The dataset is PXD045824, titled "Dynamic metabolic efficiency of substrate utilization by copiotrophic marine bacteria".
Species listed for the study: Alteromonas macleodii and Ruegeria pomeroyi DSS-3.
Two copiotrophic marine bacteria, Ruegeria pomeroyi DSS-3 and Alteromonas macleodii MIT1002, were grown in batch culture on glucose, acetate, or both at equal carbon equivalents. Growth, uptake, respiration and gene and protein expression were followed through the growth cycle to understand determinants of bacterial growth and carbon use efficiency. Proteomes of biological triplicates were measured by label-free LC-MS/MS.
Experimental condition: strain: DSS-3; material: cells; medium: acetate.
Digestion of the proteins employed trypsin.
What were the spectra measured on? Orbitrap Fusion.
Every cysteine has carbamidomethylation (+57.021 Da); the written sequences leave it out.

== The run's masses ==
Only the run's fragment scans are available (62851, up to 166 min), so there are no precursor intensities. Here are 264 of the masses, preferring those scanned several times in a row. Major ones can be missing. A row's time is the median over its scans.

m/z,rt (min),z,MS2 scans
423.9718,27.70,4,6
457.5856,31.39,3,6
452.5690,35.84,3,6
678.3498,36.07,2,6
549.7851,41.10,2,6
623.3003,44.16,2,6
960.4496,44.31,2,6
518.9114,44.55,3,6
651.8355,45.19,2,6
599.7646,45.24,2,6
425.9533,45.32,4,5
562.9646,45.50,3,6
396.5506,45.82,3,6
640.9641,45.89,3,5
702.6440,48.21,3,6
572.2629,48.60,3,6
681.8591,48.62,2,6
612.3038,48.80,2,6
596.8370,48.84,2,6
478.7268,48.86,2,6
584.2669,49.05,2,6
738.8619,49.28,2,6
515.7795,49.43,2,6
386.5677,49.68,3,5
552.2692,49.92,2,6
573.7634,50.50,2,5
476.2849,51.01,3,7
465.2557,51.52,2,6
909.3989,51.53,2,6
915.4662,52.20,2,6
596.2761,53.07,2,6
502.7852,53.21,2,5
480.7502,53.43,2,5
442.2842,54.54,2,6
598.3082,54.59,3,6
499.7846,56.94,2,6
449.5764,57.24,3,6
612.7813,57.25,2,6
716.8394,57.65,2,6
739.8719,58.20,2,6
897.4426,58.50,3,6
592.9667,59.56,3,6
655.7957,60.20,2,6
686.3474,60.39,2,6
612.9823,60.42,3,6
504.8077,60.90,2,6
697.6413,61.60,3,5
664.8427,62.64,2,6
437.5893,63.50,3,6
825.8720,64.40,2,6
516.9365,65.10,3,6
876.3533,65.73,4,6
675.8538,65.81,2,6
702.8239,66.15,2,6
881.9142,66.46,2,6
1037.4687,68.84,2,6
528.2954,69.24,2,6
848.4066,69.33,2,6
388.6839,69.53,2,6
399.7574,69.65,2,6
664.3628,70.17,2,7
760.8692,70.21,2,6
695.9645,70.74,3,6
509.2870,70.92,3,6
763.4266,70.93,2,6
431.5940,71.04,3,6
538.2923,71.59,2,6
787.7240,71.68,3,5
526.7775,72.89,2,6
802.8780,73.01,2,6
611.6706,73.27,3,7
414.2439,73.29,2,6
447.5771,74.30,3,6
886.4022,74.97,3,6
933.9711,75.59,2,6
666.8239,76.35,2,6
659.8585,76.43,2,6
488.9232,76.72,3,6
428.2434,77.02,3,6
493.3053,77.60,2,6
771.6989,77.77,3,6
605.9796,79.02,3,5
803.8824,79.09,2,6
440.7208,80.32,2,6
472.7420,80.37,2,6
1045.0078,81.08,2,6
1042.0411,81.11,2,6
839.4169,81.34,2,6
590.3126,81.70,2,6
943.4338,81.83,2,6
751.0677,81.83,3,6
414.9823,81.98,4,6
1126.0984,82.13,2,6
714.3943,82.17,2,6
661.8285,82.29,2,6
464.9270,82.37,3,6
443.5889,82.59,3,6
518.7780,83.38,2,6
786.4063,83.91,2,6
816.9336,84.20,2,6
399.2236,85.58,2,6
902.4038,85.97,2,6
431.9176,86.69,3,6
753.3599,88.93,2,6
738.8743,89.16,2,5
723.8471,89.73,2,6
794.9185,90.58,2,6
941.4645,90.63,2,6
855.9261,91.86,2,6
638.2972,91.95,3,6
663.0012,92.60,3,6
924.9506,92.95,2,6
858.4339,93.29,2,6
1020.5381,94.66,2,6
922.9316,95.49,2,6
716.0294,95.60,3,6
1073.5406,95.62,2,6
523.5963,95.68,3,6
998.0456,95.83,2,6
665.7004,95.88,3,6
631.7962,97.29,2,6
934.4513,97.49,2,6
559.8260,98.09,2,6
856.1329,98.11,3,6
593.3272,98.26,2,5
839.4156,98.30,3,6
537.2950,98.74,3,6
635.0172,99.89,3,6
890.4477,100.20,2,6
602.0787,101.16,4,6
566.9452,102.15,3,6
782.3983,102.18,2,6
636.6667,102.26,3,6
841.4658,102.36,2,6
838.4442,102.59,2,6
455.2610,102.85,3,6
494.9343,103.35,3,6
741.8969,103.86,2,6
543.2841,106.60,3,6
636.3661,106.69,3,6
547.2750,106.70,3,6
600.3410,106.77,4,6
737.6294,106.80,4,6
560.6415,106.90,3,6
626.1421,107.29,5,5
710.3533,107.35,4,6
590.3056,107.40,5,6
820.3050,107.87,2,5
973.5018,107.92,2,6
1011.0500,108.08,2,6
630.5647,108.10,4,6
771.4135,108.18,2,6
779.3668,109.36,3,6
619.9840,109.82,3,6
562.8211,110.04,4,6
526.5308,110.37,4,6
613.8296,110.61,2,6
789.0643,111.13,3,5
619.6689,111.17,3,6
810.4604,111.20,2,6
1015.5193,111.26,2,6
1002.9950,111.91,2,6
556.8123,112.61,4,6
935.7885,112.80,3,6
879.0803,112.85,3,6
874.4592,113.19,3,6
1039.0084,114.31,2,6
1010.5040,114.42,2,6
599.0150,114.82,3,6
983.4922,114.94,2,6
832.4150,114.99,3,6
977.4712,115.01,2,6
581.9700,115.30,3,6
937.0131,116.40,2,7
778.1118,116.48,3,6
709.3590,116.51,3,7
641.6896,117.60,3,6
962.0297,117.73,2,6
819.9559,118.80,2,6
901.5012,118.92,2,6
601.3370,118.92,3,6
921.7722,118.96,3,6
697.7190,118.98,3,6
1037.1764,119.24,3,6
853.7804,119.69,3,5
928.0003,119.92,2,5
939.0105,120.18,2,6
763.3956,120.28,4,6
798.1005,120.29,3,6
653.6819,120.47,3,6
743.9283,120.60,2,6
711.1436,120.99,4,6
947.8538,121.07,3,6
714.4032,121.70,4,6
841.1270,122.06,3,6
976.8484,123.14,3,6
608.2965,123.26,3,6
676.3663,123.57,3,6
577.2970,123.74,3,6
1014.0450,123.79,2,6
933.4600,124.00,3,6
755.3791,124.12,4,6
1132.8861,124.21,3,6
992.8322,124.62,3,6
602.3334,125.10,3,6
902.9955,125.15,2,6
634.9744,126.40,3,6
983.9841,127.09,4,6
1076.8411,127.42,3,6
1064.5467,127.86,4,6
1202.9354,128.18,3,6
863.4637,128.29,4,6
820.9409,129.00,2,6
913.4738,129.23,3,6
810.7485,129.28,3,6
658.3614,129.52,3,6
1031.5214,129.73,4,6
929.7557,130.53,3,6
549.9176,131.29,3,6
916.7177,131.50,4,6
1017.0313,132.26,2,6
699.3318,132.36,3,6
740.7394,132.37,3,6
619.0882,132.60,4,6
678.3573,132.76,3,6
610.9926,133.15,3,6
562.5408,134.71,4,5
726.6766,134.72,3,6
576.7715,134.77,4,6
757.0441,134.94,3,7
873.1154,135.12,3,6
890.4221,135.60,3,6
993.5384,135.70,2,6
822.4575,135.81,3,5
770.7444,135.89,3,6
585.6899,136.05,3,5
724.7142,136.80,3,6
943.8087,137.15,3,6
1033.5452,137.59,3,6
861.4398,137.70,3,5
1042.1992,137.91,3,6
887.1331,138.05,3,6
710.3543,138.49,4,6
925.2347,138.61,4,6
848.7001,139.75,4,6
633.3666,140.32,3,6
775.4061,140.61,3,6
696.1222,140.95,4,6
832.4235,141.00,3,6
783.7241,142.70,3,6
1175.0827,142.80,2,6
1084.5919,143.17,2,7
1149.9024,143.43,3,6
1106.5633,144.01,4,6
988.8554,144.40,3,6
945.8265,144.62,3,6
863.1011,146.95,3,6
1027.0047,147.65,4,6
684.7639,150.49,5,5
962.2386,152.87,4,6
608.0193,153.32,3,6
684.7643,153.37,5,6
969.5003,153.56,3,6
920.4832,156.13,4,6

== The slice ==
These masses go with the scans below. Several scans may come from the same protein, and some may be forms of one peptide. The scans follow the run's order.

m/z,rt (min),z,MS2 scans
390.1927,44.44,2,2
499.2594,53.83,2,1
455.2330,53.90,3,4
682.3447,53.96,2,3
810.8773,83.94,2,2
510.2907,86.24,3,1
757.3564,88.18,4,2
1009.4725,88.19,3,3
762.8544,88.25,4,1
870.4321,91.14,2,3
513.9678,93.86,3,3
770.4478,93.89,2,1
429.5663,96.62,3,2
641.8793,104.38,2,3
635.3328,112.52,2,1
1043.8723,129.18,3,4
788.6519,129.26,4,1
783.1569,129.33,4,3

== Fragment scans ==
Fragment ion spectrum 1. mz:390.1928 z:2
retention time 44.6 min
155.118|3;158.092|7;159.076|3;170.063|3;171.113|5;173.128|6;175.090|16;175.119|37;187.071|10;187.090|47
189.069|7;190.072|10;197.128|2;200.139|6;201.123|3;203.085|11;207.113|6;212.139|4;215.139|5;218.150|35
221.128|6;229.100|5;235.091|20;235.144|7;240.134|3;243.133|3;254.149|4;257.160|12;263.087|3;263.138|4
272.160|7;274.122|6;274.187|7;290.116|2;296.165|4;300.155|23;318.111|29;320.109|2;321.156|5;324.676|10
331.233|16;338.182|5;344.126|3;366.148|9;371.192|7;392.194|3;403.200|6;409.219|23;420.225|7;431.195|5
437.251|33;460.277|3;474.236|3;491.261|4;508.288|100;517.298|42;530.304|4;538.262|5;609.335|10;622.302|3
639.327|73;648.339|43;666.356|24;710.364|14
What it could be: {"MMGEIAK": "99%"}
Source protein: Thiamine pyrimidine synthase (SPO1788, Q5LSI0)
Interpreted peaks: y2 218.15, y3 331.23, y4 460.28, y5 517.30, y6 648.34, y6^2 324.68, b2 263.09, b3 320.11, y2-H2O 200.14, y2-NH3 201.12, a2 235.09, internal GEI 300.16, internal MGE 318.11, internal GEIA 371.19, internal MGEI 431.20

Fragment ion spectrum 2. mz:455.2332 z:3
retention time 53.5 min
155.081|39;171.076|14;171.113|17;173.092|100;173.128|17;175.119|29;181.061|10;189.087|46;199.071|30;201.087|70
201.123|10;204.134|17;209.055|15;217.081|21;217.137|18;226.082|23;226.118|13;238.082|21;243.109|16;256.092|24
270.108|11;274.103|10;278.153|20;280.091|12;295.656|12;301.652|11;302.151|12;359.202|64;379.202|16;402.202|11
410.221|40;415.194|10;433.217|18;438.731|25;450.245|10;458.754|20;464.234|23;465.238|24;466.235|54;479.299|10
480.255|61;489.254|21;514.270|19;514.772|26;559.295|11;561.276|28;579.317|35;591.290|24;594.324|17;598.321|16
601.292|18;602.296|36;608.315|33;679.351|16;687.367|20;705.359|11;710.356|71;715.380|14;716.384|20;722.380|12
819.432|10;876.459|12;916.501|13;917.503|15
What it could be: {"DTGITGPQDFKGK": "99%"}
Source protein: Thiamine pyrimidine synthase (SPO1788, Q5LSI0)
Interpreted peaks: y2 204.13, y4 479.30, y5 594.32, y6 722.38, y7 819.43, y7^2 410.22, y8 876.46, y8^2 438.73, y9^2 489.25, b2 217.08, b3 274.10, y6-NH3 705.36, y9-H2O^2 480.26, b2-H2O 199.07, b3-H2O 256.09, a2 189.09
Likely interfering peptide: AEMLSTMK/2 at m/z 455.72, with b2 201.09, y2 278.15, y3 379.20, y4 466.24, y5 579.32, y6 710.36

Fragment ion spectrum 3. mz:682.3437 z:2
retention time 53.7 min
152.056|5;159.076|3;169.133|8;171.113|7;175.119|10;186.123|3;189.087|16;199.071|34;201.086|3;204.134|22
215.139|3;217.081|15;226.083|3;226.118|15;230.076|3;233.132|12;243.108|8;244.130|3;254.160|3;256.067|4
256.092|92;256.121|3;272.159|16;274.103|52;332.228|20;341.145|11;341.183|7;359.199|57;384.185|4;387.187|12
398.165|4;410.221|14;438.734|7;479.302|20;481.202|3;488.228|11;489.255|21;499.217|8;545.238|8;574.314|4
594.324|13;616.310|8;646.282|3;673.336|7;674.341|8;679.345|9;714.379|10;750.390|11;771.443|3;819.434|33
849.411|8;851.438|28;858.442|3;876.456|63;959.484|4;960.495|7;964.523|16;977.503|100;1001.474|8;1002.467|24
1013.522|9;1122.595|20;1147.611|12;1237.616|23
The same neutral mass as scan 2, at another charge and at about the same time. The peaks in common include that scan's y2, y4, y5, y7, y7^2, y8, y8^2 and y9^2.
What it could be: {"DTGITGPQDFKGK": "99%"}
Source protein: Thiamine pyrimidine synthase (SPO1788, Q5LSI0)
Interpreted peaks: y2 204.13, y3 332.23, y4 479.30, y5 594.32, y7 819.43, y7^2 410.22, y8 876.46, y8^2 438.73, y9 977.50, y9^2 489.26, y11 1147.61, y11^2 574.31, b2 217.08, b3 274.10, b4 387.19, y2-H2O 186.12, y8-H2O 858.44, b2-H2O 199.07, b3-H2O 256.09, a2 189.09, p-H2O^2 673.34, internal TG 159.08, internal GI 171.11, internal IT 215.14, internal PQ 226.12, internal TGI 272.16, internal PQD 341.15, internal TGPQ 384.19, internal GPQD 398.17, internal PQDFK 616.31

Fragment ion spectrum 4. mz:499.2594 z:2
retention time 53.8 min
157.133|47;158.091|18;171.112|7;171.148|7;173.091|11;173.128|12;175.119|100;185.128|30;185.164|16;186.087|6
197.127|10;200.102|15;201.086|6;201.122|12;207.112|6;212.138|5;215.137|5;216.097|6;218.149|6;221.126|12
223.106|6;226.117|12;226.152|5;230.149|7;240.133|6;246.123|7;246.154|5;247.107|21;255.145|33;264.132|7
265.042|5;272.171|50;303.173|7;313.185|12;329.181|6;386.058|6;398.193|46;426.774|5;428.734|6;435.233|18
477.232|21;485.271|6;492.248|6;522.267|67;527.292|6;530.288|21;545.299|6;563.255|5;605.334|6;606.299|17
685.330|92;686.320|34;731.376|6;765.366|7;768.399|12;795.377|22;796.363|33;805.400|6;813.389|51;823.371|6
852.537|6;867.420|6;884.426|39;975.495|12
What it could be: {"LAQYSYPR": "99%"}
Source protein: Acetyl-coenzyme A synthetase (acsA, Q5LPQ7)
Interpreted peaks: y1 175.12, y2 272.17, y3 435.23, y4 522.27, y5 685.33, y6 813.39, y7 884.43, b2 185.13, b3 313.19, y1-NH3 158.09, y2-NH3 255.15, y6-H2O 795.38, y6-NH3 796.36, y6-H2O^2 398.19, a2 157.13, internal AQ 200.10

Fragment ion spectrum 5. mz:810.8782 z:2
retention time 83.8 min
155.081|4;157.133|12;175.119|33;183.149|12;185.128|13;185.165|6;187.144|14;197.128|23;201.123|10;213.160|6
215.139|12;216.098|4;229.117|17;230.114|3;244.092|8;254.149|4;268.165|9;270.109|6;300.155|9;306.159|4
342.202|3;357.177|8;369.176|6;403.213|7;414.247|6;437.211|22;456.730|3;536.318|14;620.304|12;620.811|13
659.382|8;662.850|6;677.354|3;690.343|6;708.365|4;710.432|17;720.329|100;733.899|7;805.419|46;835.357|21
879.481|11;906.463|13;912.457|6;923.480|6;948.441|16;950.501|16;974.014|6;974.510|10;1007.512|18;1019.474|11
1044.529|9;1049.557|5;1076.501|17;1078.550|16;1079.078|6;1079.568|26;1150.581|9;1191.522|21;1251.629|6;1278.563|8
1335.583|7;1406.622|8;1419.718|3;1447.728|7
What it could be: {"LTAGSN(deam)GALDPADFDR": "99%"}
Source protein: Thiamine pyrimidine synthase (SPO1788, Q5LSI0)
Interpreted peaks: y1 175.12, y3 437.21, y6 720.33, y7 835.36, y8 948.44, y9 1019.47, y10 1076.50, y11 1191.52, y12 1278.56, y13 1335.58, y14 1406.62, b2 215.14, b2-H2O 197.13, b3-H2O 268.17, a2 187.14, internal AL-CO 157.13, internal AL 185.13, internal LD-CO 201.12, internal AGS 216.10, internal LD 229.12, internal TAG 230.11, internal N(deam)GA 244.09, internal ALD 300.16, internal N(deam)GAL 357.18

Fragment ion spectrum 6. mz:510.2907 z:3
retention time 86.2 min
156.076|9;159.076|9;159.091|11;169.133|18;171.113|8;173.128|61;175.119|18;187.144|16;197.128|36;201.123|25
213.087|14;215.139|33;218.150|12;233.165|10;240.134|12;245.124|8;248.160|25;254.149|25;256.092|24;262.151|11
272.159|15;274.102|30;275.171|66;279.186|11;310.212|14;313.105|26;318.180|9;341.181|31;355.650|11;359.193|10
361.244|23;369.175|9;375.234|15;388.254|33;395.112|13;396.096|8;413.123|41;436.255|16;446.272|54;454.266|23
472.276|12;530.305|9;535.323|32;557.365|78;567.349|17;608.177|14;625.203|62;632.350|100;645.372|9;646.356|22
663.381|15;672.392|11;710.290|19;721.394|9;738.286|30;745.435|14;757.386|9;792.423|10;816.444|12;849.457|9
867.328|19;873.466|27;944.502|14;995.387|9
What it could be: {"TVGTLLAGGSDPVITK": "99%"}
Source protein: Thiamine pyrimidine synthase (SPO1788, Q5LSI0)
Interpreted peaks: y2 248.16, y3 361.24, y5 557.37, y5^2 279.19, y6 672.39, y8 816.44, y9 873.47, y10 944.50, b2 201.12, b4 359.19, b5 472.28, b3-H2O 240.13, b4-H2O 341.18, b5-H2O 454.27, b6-H2O 567.35, a2 173.13, internal GTL-H2O 254.15, internal GTL 272.16, internal PVI 310.21
Likely interfering peptide: CDHPDIEQFIGAK/3 at m/z 510.57, with y2 218.15, y3 275.17, y4 388.25, b3 413.12, y5 535.32, b5 625.20, y6 663.38, b6 738.29, y7 792.42, b7 867.33, b8 995.39

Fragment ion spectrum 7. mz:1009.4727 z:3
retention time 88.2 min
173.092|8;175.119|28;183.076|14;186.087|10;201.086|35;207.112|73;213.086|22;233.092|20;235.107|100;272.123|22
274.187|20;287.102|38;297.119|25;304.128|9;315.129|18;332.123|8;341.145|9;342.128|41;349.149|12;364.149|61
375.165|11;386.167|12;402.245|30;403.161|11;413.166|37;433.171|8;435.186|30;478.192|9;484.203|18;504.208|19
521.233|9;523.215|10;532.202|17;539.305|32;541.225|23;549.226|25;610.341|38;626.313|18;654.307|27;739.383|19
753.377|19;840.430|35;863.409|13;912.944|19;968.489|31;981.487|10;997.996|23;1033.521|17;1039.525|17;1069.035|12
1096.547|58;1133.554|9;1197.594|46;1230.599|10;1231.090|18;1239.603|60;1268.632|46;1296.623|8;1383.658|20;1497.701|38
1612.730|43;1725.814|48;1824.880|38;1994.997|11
What it could be: {"YAEANPDEAAGIVLDNDATGAQTEAHQVR": "99%"}
Source protein: Thiamine pyrimidine synthase (SPO1788, Q5LSI0)
Interpreted peaks: y1 175.12, y2 274.19, y3 402.25, y4 539.31, y5 610.34, y6 739.38, y7 840.43, y8 968.49, y9 1039.53, y10 1096.55, y11 1197.59, y12 1268.63, y13 1383.66, y14 1497.70, y15 1612.73, y16 1725.81, y16^2 863.41, y17 1824.88, y17^2 912.94, y19 1995.00, y19^2 998.00, y20^2 1033.52, y21^2 1069.04, y22^2 1133.55, y24^2 1239.60, y25^2 1296.62, b2 235.11, b3 364.15, b4 435.19, b5 549.23, y24-H2O^2 1230.60, y24-NH3^2 1231.09, b5-NH3 532.20, a2 207.11, a5 521.23, internal AT 173.09, internal AE-H2O 183.08, internal AN 186.09, internal AE 201.09, internal PD 213.09, internal AEA 272.12, internal EAN-H2O 297.12, internal EAN 315.13, internal PDE 342.13, internal AEAN 386.17, internal PDEA 413.17, internal PDEAA 484.20, internal PDEAAG 541.23

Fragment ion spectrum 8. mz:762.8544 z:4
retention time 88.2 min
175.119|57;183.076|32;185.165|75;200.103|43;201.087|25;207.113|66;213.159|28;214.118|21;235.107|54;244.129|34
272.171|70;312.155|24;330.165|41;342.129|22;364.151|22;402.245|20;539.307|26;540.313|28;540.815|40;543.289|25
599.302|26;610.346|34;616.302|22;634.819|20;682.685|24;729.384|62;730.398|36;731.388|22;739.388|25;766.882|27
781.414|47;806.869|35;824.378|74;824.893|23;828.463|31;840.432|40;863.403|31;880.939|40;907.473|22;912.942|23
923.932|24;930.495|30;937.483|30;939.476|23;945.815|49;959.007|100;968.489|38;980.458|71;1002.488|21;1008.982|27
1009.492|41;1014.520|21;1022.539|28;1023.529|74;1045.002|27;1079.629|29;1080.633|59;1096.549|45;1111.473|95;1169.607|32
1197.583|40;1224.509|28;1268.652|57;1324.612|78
What it could be: no peptide assigned

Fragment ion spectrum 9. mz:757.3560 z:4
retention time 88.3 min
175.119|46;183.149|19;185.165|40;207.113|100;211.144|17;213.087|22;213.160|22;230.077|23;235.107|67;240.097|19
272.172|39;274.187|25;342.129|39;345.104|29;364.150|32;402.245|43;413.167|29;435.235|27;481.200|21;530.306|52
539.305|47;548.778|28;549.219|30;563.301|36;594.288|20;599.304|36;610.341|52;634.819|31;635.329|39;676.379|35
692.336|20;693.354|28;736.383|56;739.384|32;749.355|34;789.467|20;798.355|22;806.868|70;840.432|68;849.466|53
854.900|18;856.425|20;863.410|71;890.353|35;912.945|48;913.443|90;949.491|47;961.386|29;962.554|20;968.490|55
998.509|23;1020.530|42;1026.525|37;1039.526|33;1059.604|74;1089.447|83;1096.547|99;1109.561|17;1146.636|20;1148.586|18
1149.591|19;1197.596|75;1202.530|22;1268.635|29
Same neutral mass as scan 7, at another charge and at about the same time. Recurring here: that scan's y7, y8, y9, y10, y11, y12, y16^2 and y17^2.
What it could be: {"YAEANPDEAAGIVLDNDATGAQTEAHQVR": "99%"}
Source protein: Thiamine pyrimidine synthase (SPO1788, Q5LSI0)
Interpreted peaks: y1 175.12, y2 274.19, y3 402.25, y4 539.31, y5 610.34, y6 739.38, y7 840.43, y8 968.49, y9 1039.53, y10 1096.55, y10^2 548.78, y11 1197.60, y11^2 599.30, y12 1268.64, y12^2 634.82, y13^2 692.34, y14^2 749.36, y15^2 806.87, y16^2 863.41, y17^2 912.95, b2 235.11, b3 364.15, b8 890.35, b9 961.39, b11 1089.45, b12 1202.53, y15-NH3^2 798.36, y16-NH3^2 854.90, a2 207.11, internal IV-CO 185.17, internal PD 213.09, internal IV 213.16, internal DN 230.08, internal PDE 342.13, internal DND 345.10, internal PDEA 413.17, y17^2 M+1 913.44
Likely interfering peptide: SFEQACLIQYPR/2 at m/z 756.37, with y2 272.17, y3 435.24, y5 676.38, y7 949.49, y8 1020.53, y9 1148.59

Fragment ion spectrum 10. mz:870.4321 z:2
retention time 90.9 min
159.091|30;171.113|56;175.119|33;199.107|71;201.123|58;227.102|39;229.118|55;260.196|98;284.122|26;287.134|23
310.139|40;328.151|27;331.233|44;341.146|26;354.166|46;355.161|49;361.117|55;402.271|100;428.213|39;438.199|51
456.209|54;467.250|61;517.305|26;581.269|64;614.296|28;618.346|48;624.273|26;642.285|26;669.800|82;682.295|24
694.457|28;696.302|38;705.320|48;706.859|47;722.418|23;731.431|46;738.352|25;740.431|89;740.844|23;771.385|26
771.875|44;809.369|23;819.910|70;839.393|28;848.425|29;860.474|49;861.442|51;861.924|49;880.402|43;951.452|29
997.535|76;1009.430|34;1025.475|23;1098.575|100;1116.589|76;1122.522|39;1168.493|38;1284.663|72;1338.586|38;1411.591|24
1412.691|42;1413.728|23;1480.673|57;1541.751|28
What it could be: {"TPEGAWTHEITDAALK": "99%"}
Source protein: Thiamine pyrimidine synthase (SPO1788, Q5LSI0)
Interpreted peaks: y2 260.20, y3 331.23, y4 402.27, y5 517.31, y6 618.35, y7 731.43, y8 860.47, y9 997.54, y10 1098.58, y11 1284.66, y13^2 706.86, y14 1541.75, y14^2 771.39, y15^2 819.91, b2 199.11, b3 328.15, b5 456.21, b6 642.29, b8 880.40, b9 1009.43, b10 1122.52, b12 1338.59, b12^2 669.80, b13^2 705.32, b14 1480.67, b14^2 740.84, b3-H2O 310.14, b5-H2O 438.20, b6-H2O 624.27, a2 171.11, a5 428.21, a6 614.30, p-NH3^2 861.92, internal PE 227.10, internal PEG 284.12, internal PEGA 355.16, Imm-W 159.09

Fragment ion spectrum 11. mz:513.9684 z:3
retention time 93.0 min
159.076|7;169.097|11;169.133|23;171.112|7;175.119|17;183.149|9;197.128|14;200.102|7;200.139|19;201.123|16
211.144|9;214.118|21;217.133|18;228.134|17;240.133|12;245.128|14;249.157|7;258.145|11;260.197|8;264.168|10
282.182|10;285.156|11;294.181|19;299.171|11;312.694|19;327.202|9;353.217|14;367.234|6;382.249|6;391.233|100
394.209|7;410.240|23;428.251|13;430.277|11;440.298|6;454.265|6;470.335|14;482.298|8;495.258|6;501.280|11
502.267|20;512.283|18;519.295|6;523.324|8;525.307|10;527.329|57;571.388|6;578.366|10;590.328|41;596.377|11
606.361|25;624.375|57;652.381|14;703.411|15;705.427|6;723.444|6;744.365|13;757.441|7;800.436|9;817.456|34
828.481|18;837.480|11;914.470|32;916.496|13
What it could be: {"EKGLPVVNIAQPFK": "99%"}
Source protein: Thiamine pyrimidine synthase (SPO1788, Q5LSI0)
Interpreted peaks: y2 294.18, y3 391.23, y4 519.30, y5 590.33, y6 703.41, y7 817.46, b2 258.15, b4 428.25, b5 525.31, b6 624.38, b6^2 312.69, b7 723.44, b8 837.48, y4-H2O 501.28, y4-NH3 502.27, y7-NH3 800.44, b2-H2O 240.13, b4-H2O 410.24, b6-H2O 606.36, b7-H2O 705.43, b7-H2O^2 353.22, a6 596.38, internal PV-CO 169.13, internal GL 171.11, internal LP-CO 183.15, internal PV 197.13, internal AQ 200.10, internal NI-CO 200.14, internal LP 211.14, internal PF-CO 217.13, internal NI 228.13, internal PF 245.13, internal NIA 299.17, internal VNI 327.20, internal GLPV 367.23, internal PVVNI 523.32
Likely interfering peptide: VNALNPVAGETPLLK/3 at m/z 512.63, with b2 214.12, y2 260.20, b3 285.16, y4 470.34, b5 512.28, y7 757.44, y8 828.48

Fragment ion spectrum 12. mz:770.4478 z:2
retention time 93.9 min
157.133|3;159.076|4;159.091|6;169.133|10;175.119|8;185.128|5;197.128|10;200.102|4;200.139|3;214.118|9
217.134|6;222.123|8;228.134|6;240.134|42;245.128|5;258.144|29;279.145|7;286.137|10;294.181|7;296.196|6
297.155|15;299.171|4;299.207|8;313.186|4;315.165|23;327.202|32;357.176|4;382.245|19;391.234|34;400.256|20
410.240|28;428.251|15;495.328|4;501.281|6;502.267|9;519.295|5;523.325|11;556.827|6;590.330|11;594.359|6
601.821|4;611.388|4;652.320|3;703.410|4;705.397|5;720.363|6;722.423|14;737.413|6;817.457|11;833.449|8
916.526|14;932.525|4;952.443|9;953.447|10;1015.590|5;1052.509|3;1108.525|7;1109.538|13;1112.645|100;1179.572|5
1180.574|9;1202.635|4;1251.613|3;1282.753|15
The same neutral mass as scan 11, in a different charge state. The peaks in common include that scan's b2, b4, y2, y3, y4, y5, y6 and y7.
What it could be: {"EKGLPVVNIAQPFK": "99%"}
Source protein: Thiamine pyrimidine synthase (SPO1788, Q5LSI0)
Interpreted peaks: y2 294.18, y3 391.23, y4 519.30, y5 590.33, y6 703.41, y7 817.46, y8 916.53, y9 1015.59, y10 1112.65, y10^2 556.83, y12 1282.75, b2 258.14, b3 315.17, b4 428.25, y4-H2O 501.28, y4-NH3 502.27, b2-H2O 240.13, b3-H2O 297.16, b4-H2O 410.24, a4 400.26, internal IA-CO 157.13, internal PV-CO 169.13, internal IA 185.13, internal PV 197.13, internal AQ 200.10, internal NI-CO 200.14, internal VN 214.12, internal PF-CO 217.13, internal NI 228.13, internal PF 245.13, internal PVV 296.20, internal NIA 299.17, internal KGL 299.21, internal VVN 313.19, internal VNI 327.20, internal PVVNI 523.33, internal PVVNIA 594.36

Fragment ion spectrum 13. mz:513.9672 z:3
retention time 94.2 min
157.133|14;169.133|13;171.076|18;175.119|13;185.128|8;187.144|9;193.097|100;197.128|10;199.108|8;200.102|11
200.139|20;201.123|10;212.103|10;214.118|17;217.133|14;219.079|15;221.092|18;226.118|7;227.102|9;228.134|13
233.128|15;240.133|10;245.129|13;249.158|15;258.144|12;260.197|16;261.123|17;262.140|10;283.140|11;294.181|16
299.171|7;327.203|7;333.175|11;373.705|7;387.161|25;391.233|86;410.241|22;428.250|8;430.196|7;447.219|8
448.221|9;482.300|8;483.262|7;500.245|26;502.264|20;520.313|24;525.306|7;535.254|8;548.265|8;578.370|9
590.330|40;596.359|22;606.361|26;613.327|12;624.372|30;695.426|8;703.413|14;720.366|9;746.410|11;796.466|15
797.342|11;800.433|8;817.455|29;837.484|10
The same neutral mass as scan 12, at another charge and at about the same time. Shared peaks include that scan's b2, b4, y2, y3, y5, y6 and y7.
What it could be: {"EKGLPVVNIAQPFK": "99%"}
Source protein: Thiamine pyrimidine synthase (SPO1788, Q5LSI0)
Interpreted peaks: y2 294.18, y3 391.23, y5 590.33, y6 703.41, y7 817.46, b2 258.14, b4 428.25, b5 525.31, b6 624.37, b8 837.48, y4-NH3 502.26, y7-NH3 800.43, b2-H2O 240.13, b4-H2O 410.24, b6-H2O 606.36, internal NIA 299.17, internal VNI 327.20
Likely interfering peptide: KGFDSFDPEPYLK/3 at m/z 514.92, with y2 260.20, b4 448.22, y4 520.31, b5 535.25, y6 746.41, b7 797.34

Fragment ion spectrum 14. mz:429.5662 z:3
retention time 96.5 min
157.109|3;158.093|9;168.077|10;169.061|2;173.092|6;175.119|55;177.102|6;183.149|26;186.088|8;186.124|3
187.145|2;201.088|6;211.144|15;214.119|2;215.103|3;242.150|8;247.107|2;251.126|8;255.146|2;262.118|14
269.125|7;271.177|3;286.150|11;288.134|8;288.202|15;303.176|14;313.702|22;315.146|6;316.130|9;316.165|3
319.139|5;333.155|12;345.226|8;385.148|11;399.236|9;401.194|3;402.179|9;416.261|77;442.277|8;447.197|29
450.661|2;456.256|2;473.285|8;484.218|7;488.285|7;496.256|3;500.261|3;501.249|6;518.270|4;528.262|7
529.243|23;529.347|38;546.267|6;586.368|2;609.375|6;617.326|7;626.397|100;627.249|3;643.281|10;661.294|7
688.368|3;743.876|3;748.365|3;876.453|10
What it could be: {"QGFNVDPLLQR": "99%"}
Source protein: Thiamine pyrimidine synthase (SPO1788, Q5LSI0)
Interpreted peaks: y1 175.12, y2 303.18, y3 416.26, y4 529.35, y5 626.40, y5^2 313.70, b2 186.09, b3 333.16, b4 447.20, b5 546.27, b6 661.29, y1-H2O 157.11, y2-NH3 286.15, y3-NH3 399.24, y5-NH3 609.38, b2-H2O 168.08, b2-NH3 169.06, b3-H2O 315.15, b3-NH3 316.13, b5-NH3 529.24, b6-H2O 643.28, a2 158.09, a5 518.27, internal PL-CO 183.15, internal NV-CO 186.12, internal PL 211.14, internal NV 214.12, internal VD 215.10, internal LQ 242.15, internal FN 262.12, internal GFN 319.14

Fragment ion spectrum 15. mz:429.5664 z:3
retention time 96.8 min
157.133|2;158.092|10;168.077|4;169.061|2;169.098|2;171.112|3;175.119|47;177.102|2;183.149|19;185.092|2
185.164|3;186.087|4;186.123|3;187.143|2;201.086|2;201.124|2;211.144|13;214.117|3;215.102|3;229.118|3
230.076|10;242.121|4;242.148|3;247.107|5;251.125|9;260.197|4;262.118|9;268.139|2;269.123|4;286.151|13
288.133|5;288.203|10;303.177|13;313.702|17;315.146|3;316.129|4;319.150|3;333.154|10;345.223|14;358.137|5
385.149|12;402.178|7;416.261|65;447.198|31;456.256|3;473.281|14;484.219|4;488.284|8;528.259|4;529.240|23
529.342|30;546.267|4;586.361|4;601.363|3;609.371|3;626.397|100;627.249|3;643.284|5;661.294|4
The same precursor as scan 14 and at about the same time. Shared peaks include that scan's b5, b6, y1, y2, y3, y4, y5 and y5^2.
What it could be: {"QGFNVDPLLQR": "99%"}
Source protein: Thiamine pyrimidine synthase (SPO1788, Q5LSI0)
Interpreted peaks: y1 175.12, y2 303.18, y3 416.26, y4 529.34, y5 626.40, y5^2 313.70, b2 186.09, b3 333.15, b4 447.20, b5 546.27, b6 661.29, y2-NH3 286.15, y5-NH3 609.37, b2-H2O 168.08, b2-NH3 169.06, b3-H2O 315.15, b3-NH3 316.13, b5-H2O 528.26, b5-NH3 529.24, b6-H2O 643.28, a2 158.09, internal PL-CO 183.15, internal NV-CO 186.12, internal PL 211.14, internal NV 214.12, internal VD 215.10, internal LQ 242.15, internal FN 262.12

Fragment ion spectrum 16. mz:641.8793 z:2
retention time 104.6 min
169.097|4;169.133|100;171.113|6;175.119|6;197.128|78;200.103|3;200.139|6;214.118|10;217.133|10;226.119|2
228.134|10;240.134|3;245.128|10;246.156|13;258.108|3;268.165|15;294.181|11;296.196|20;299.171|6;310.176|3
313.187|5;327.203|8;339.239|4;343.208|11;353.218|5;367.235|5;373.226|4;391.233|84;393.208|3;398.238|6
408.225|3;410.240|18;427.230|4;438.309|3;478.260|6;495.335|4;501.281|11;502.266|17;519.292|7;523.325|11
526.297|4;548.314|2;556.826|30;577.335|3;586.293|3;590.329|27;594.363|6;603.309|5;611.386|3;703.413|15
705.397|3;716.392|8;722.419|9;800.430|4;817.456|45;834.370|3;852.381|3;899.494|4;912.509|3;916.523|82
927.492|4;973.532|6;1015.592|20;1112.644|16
Relative to scan 13, this peptide measures about 257.14 Da lighter. Shared peaks include scan 13's y2, y3, y5, y6 and y7. Moved by the same mass: scan 13's b4 to 171.11 (b2 here), b5 to 268.17 (b3 here), b6 to 367.24 (b4 here).
What it could be: {"GLPVVNIAQPFK": "99%"}
Source protein: Thiamine pyrimidine synthase (SPO1788, Q5LSI0)
Interpreted peaks: y2 294.18, y3 391.23, y4 519.29, y5 590.33, y6 703.41, y7 817.46, y8 916.52, y9 1015.59, y10 1112.64, y10^2 556.83, b2 171.11, b3 268.17, b4 367.24, y3-H2O 373.23, y4-H2O 501.28, y4-NH3 502.27, y7-NH3 800.43, y8-NH3 899.49, y10-NH3^2 548.31, a4 339.24, internal PV-CO 169.13, internal PV 197.13, internal AQ 200.10, internal NI-CO 200.14, internal VN 214.12, internal PF-CO 217.13, internal QP 226.12, internal NI 228.13, internal PF 245.13, internal PVV 296.20, internal NIA 299.17, internal VVN 313.19, internal VNI 327.20, internal VNIA 398.24, internal PVVN 410.24, internal NIAQ 427.23, internal PVVNI 523.33, internal PVVNIA 594.36
Likely interfering peptide: AHEALGGDTVGSLLELDAR/3 at m/z 642.00, with y1 175.12, y2 246.16, y5 603.31, y6 716.39, b9 852.38, y9 973.53

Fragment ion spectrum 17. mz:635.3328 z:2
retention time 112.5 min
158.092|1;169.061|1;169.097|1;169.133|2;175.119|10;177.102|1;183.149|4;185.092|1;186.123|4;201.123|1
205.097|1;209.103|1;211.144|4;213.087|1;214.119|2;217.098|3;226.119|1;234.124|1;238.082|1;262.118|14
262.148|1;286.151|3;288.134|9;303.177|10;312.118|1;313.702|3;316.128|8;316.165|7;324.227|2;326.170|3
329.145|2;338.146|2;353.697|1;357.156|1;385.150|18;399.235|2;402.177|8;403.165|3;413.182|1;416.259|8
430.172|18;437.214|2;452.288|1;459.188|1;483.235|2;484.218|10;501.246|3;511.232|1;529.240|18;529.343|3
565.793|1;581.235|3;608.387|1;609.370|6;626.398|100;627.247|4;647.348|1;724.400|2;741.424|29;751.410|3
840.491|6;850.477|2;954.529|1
Compared with scan 14, this peptide measures about 17.03 Da lighter. Shared peaks include that scan's y1, y2, y3, y4, y5 and y5^2. Shifted by that mass: scan 14's b2 to 169.06, b3 to 316.13, b4 to 430.17, b5 to 529.24.
What it could be: {"(pyro)-QGFNVDPLLQR": "99%"}
Source protein: Thiamine pyrimidine synthase (SPO1788, Q5LSI0)
Interpreted peaks: y1 175.12, y2 303.18, y3 416.26, y4 529.34, y5 626.40, y5^2 313.70, y6 741.42, y7 840.49, y8 954.53, b2 169.06, b3 316.13, b4 430.17, b5 529.24, y1-NH3 158.09, y2-NH3 286.15, y3-NH3 399.24, y5-NH3 609.37, y6-NH3 724.40, b5-H2O 511.23, a3 288.13, a4 402.18, a5 501.25, internal GF-CO 177.10, internal PL-CO 183.15, internal DP-CO 185.09, internal NV-CO 186.12, internal GF 205.10, internal PL 211.14, internal DP 213.09, internal NV 214.12, internal FN-CO 234.12, internal FN 262.12, internal PLL 324.23, internal DPL 326.17, internal NVD 329.15, internal PLLQ 452.29

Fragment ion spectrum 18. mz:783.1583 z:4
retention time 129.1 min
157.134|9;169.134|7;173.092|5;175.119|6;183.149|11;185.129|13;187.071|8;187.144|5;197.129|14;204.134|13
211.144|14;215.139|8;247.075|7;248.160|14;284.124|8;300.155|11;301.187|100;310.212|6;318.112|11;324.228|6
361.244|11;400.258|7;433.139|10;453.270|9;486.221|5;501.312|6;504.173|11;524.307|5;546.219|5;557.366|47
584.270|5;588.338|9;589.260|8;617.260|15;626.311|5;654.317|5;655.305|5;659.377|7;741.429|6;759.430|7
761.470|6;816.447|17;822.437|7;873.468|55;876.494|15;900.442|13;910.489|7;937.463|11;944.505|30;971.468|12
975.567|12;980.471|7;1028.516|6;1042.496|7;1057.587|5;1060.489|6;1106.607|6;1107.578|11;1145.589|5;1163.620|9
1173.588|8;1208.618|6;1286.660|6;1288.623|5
Relative to scan 6, this peptide measures about 1600.75 Da heavier. Shared peaks include that scan's y2, y3, y5, y8, y9 and y10.
What it could be: {"LTAGSNGALDPADFDRTVGTLLAGGSDPVITK": "90%"}
Source protein: Thiamine pyrimidine synthase (SPO1788, Q5LSI0)
Interpreted peaks: y2 248.16, y3 361.24, y5 557.37, y7 759.43, y8 816.45, y9 873.47, y10 944.51, y11 1057.59, b2 215.14, b10 900.44, b20^2 980.47, b2-H2O 197.13, b7-NH3 584.27, b8-H2O 654.32, b8-NH3 655.31, b20-H2O^2 971.47, a2 187.14, internal DPA 284.12, internal ALD 300.16, internal PVI 310.21, internal PADFD 546.22
Likely interfering peptide: ADMDALPIIEATGLDYASTVPGK/3 at m/z 783.39, with b2 187.07, y2 204.13, y3 301.19, b3 318.11, y4 400.26, b4 433.14, b5 504.17, y6 588.34, b6 617.26, y7 659.38, y8 822.44, y9 937.46, y12 1208.62

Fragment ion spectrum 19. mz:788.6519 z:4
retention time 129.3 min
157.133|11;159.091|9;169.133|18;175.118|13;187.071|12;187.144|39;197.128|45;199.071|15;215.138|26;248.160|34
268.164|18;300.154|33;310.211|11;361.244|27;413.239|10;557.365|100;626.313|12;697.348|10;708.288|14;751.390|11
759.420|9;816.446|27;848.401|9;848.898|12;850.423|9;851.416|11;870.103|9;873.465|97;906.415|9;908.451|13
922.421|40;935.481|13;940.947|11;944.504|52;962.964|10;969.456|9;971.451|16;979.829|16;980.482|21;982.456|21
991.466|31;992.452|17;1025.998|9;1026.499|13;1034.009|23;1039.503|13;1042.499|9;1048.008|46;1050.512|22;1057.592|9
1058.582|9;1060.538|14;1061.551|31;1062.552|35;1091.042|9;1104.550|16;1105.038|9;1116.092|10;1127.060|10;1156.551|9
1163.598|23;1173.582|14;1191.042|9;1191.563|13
What it could be: {"LTAGSNGALDPADFDRTVGTLLAGGSDPVITK, carrying a sodium ion in place of a proton (+21.982 Da) at an undetermined site": "40%", "something else": "60%"}
Source protein: Thiamine pyrimidine synthase (SPO1788, Q5LSI0), if the peptide is right
Interpreted peaks: y2 248.16, y3 361.24, y5 557.37, y7 759.42, y8 816.45, y9 873.47, y10 944.50, y11 1057.59, y26^3 870.10, y30^3 979.83, b2 215.14, b10 922.42, b19^2 940.95, b20^2 991.47, b21^2 1048.01, b22^2 1104.55, b2-H2O 197.13, b3-H2O 268.16, b20-H2O^2 982.46, b21-NH3^2 1039.50, a2 187.14, internal AD 187.07, internal PVI 310.21

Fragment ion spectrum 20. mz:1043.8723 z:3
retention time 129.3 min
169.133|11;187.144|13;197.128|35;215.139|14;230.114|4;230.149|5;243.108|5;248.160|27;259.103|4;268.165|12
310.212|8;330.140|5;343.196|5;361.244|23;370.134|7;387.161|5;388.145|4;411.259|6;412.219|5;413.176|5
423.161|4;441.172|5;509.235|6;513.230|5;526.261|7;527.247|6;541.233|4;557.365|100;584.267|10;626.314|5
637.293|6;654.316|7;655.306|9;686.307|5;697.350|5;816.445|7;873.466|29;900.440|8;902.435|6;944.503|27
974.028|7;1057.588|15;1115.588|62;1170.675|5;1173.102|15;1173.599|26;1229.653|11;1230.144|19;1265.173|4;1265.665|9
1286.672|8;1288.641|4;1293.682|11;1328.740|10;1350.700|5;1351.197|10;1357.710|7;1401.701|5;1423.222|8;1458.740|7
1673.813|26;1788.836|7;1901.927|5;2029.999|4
The same neutral mass as scan 18, in a different charge state and at about the same time. Recurring here: that scan's b10, y2, y3, y5, y8, y9, y10 and y11.
What it could be: {"LTAGSNGALDPADFDRTVGTLLAGGSDPVITK": "99%"}
Source protein: Thiamine pyrimidine synthase (SPO1788, Q5LSI0)
Interpreted peaks: y2 248.16, y3 361.24, y5 557.37, y8 816.45, y9 873.47, y10 944.50, y11 1057.59, y12 1170.68, y14 1328.74, y19^2 974.03, y22^2 1115.59, y23^2 1173.10, y24^2 1229.65, y26^2 1293.68, y27^2 1350.70, b2 215.14, b4 343.20, b10 900.44, y2-H2O 230.15, b2-H2O 197.13, b3-H2O 268.17, b5-H2O 412.22, b6-H2O 526.26, b6-NH3 527.25, b7-NH3 584.27, b8-H2O 654.32, b8-NH3 655.31, a2 187.14, internal TAG 230.11, internal NGA 243.11, internal GSN 259.10, internal PVI 310.21, internal AGSN 330.14, internal PVIT 411.26, y23^2 M+1 1173.60, y24^2 M+1 1230.14, y27^2 M+1 1351.20

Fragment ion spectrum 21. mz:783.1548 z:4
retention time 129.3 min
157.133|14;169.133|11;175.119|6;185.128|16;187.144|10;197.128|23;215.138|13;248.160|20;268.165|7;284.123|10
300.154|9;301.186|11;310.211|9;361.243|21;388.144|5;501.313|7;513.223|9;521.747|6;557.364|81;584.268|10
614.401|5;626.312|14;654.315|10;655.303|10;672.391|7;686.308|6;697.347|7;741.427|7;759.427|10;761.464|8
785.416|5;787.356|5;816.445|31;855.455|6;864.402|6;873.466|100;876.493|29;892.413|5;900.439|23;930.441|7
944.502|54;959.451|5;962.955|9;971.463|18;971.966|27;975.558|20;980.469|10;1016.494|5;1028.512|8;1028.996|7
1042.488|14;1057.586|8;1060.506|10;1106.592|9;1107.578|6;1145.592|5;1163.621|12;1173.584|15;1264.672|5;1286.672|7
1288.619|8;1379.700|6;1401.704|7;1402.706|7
The same neutral mass as scan 20, at another charge and at about the same time. The peaks in common include scan 20's b10, y2, y3, y5, y8, y9, y10 and y11.
What it could be: {"LTAGSNGALDPADFDRTVGTLLAGGSDPVITK": "90%"}
Source protein: Thiamine pyrimidine synthase (SPO1788, Q5LSI0)
Interpreted peaks: y2 248.16, y3 361.24, y5 557.36, y6 672.39, y7 759.43, y8 816.45, y9 873.47, y10 944.50, y11 1057.59, b2 215.14, b9 785.42, b10 900.44, b20^2 980.47, y9-H2O 855.46, b2-H2O 197.13, b3-H2O 268.17, b7-NH3 584.27, b8-H2O 654.32, b8-NH3 655.30, b20-H2O^2 971.46, b20-NH3^2 971.97, a2 187.14, internal AL-CO 157.13, internal AL 185.13, internal DPA 284.12, internal ALD 300.15, internal PVI 310.21

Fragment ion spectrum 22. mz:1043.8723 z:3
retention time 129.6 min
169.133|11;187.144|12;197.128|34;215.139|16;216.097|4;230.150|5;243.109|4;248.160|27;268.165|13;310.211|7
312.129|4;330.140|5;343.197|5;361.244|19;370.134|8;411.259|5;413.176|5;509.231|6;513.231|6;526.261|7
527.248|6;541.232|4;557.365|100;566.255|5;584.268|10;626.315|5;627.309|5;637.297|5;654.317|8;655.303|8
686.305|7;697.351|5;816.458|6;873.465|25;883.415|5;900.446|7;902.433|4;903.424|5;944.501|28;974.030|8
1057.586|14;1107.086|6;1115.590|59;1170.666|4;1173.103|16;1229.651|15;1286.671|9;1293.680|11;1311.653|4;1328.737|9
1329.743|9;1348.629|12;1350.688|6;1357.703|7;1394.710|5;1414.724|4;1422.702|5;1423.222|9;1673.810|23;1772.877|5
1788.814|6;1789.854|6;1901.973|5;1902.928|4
The same precursor as scan 20 and at about the same time. The peaks in common include scan 20's y12, y14, y19^2, y22^2, y23^2, y24^2, y26^2 and y27^2.
What it could be: {"LTAGSNGALDPADFDRTVGTLLAGGSDPVITK": "99%"}
Source protein: Thiamine pyrimidine synthase (SPO1788, Q5LSI0)
Interpreted peaks: y2 248.16, y3 361.24, y5 557.37, y9 873.47, y10 944.50, y11 1057.59, y12 1170.67, y14 1328.74, y19^2 974.03, y22^2 1115.59, y23^2 1173.10, y24^2 1229.65, y26^2 1293.68, y27^2 1350.69, y29^2 1422.70, b2 215.14, b4 343.20, b10 900.45, y2-H2O 230.15, y22-NH3^2 1107.09, b2-H2O 197.13, b3-H2O 268.17, b6-H2O 526.26, b6-NH3 527.25, b7-NH3 584.27, b8-H2O 654.32, b8-NH3 655.30, b10-NH3 883.42, a2 187.14, internal AGS 216.10, internal NGA 243.11, internal PVI 310.21, internal AGSN 330.14, internal PVIT 411.26, y14 M+1 1329.74

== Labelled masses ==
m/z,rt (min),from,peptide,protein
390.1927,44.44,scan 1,MMGEIAK,Thiamine pyrimidine synthase (Q5LSI0)
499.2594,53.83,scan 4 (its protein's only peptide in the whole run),LAQYSYPR,acsA (rests on one peptide)
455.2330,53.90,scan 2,DTGITGPQDFKGK,Thiamine pyrimidine synthase (Q5LSI0)
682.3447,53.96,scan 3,DTGITGPQDFKGK,Thiamine pyrimidine synthase (Q5LSI0)
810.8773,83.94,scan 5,LTAGSN(deam)GALDPADFDR,Thiamine pyrimidine synthase (Q5LSI0)
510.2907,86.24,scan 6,TVGTLLAGGSDPVITK,Thiamine pyrimidine synthase (Q5LSI0)
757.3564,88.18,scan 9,YAEANPDEAAGIVLDNDATGAQTEAHQVR,Thiamine pyrimidine synthase (Q5LSI0)
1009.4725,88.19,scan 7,YAEANPDEAAGIVLDNDATGAQTEAHQVR,Thiamine pyrimidine synthase (Q5LSI0)
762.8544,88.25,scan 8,no label,-
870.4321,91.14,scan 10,TPEGAWTHEITDAALK,Thiamine pyrimidine synthase (Q5LSI0)
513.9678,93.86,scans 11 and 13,EKGLPVVNIAQPFK,Thiamine pyrimidine synthase (Q5LSI0)
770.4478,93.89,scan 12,EKGLPVVNIAQPFK,Thiamine pyrimidine synthase (Q5LSI0)
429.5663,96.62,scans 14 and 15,QGFNVDPLLQR,Thiamine pyrimidine synthase (Q5LSI0)
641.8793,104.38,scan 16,GLPVVNIAQPFK,Thiamine pyrimidine synthase (Q5LSI0)
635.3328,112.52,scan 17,(pyro)-QGFNVDPLLQR,Thiamine pyrimidine synthase (Q5LSI0)
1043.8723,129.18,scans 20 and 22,LTAGSNGALDPADFDRTVGTLLAGGSDPVITK,Thiamine pyrimidine synthase (Q5LSI0)
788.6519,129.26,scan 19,LTAGSNGALDPADFDRTVGTLLAGGSDPVITK with a sodium ion in place of a proton (+21.982 Da) (unlocalised) (only a guess),"Thiamine pyrimidine synthase (Q5LSI0), if the peptide is right"
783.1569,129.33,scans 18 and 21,LTAGSNGALDPADFDRTVGTLLAGGSDPVITK,Thiamine pyrimidine synthase (Q5LSI0)

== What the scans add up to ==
- Scans 1, 2, 3, 5, 6, 7, 9, 10, 11, 12, 13, 14, 15, 16, 17, 18, 20, 21 and 22: 10 peptides of Thiamine pyrimidine synthase (SPO1788, Q5LSI0). These scans cover residues 127-140, 151-163, 199-209 and 281-364 of its 364 residues. Scan 19 may belong here too.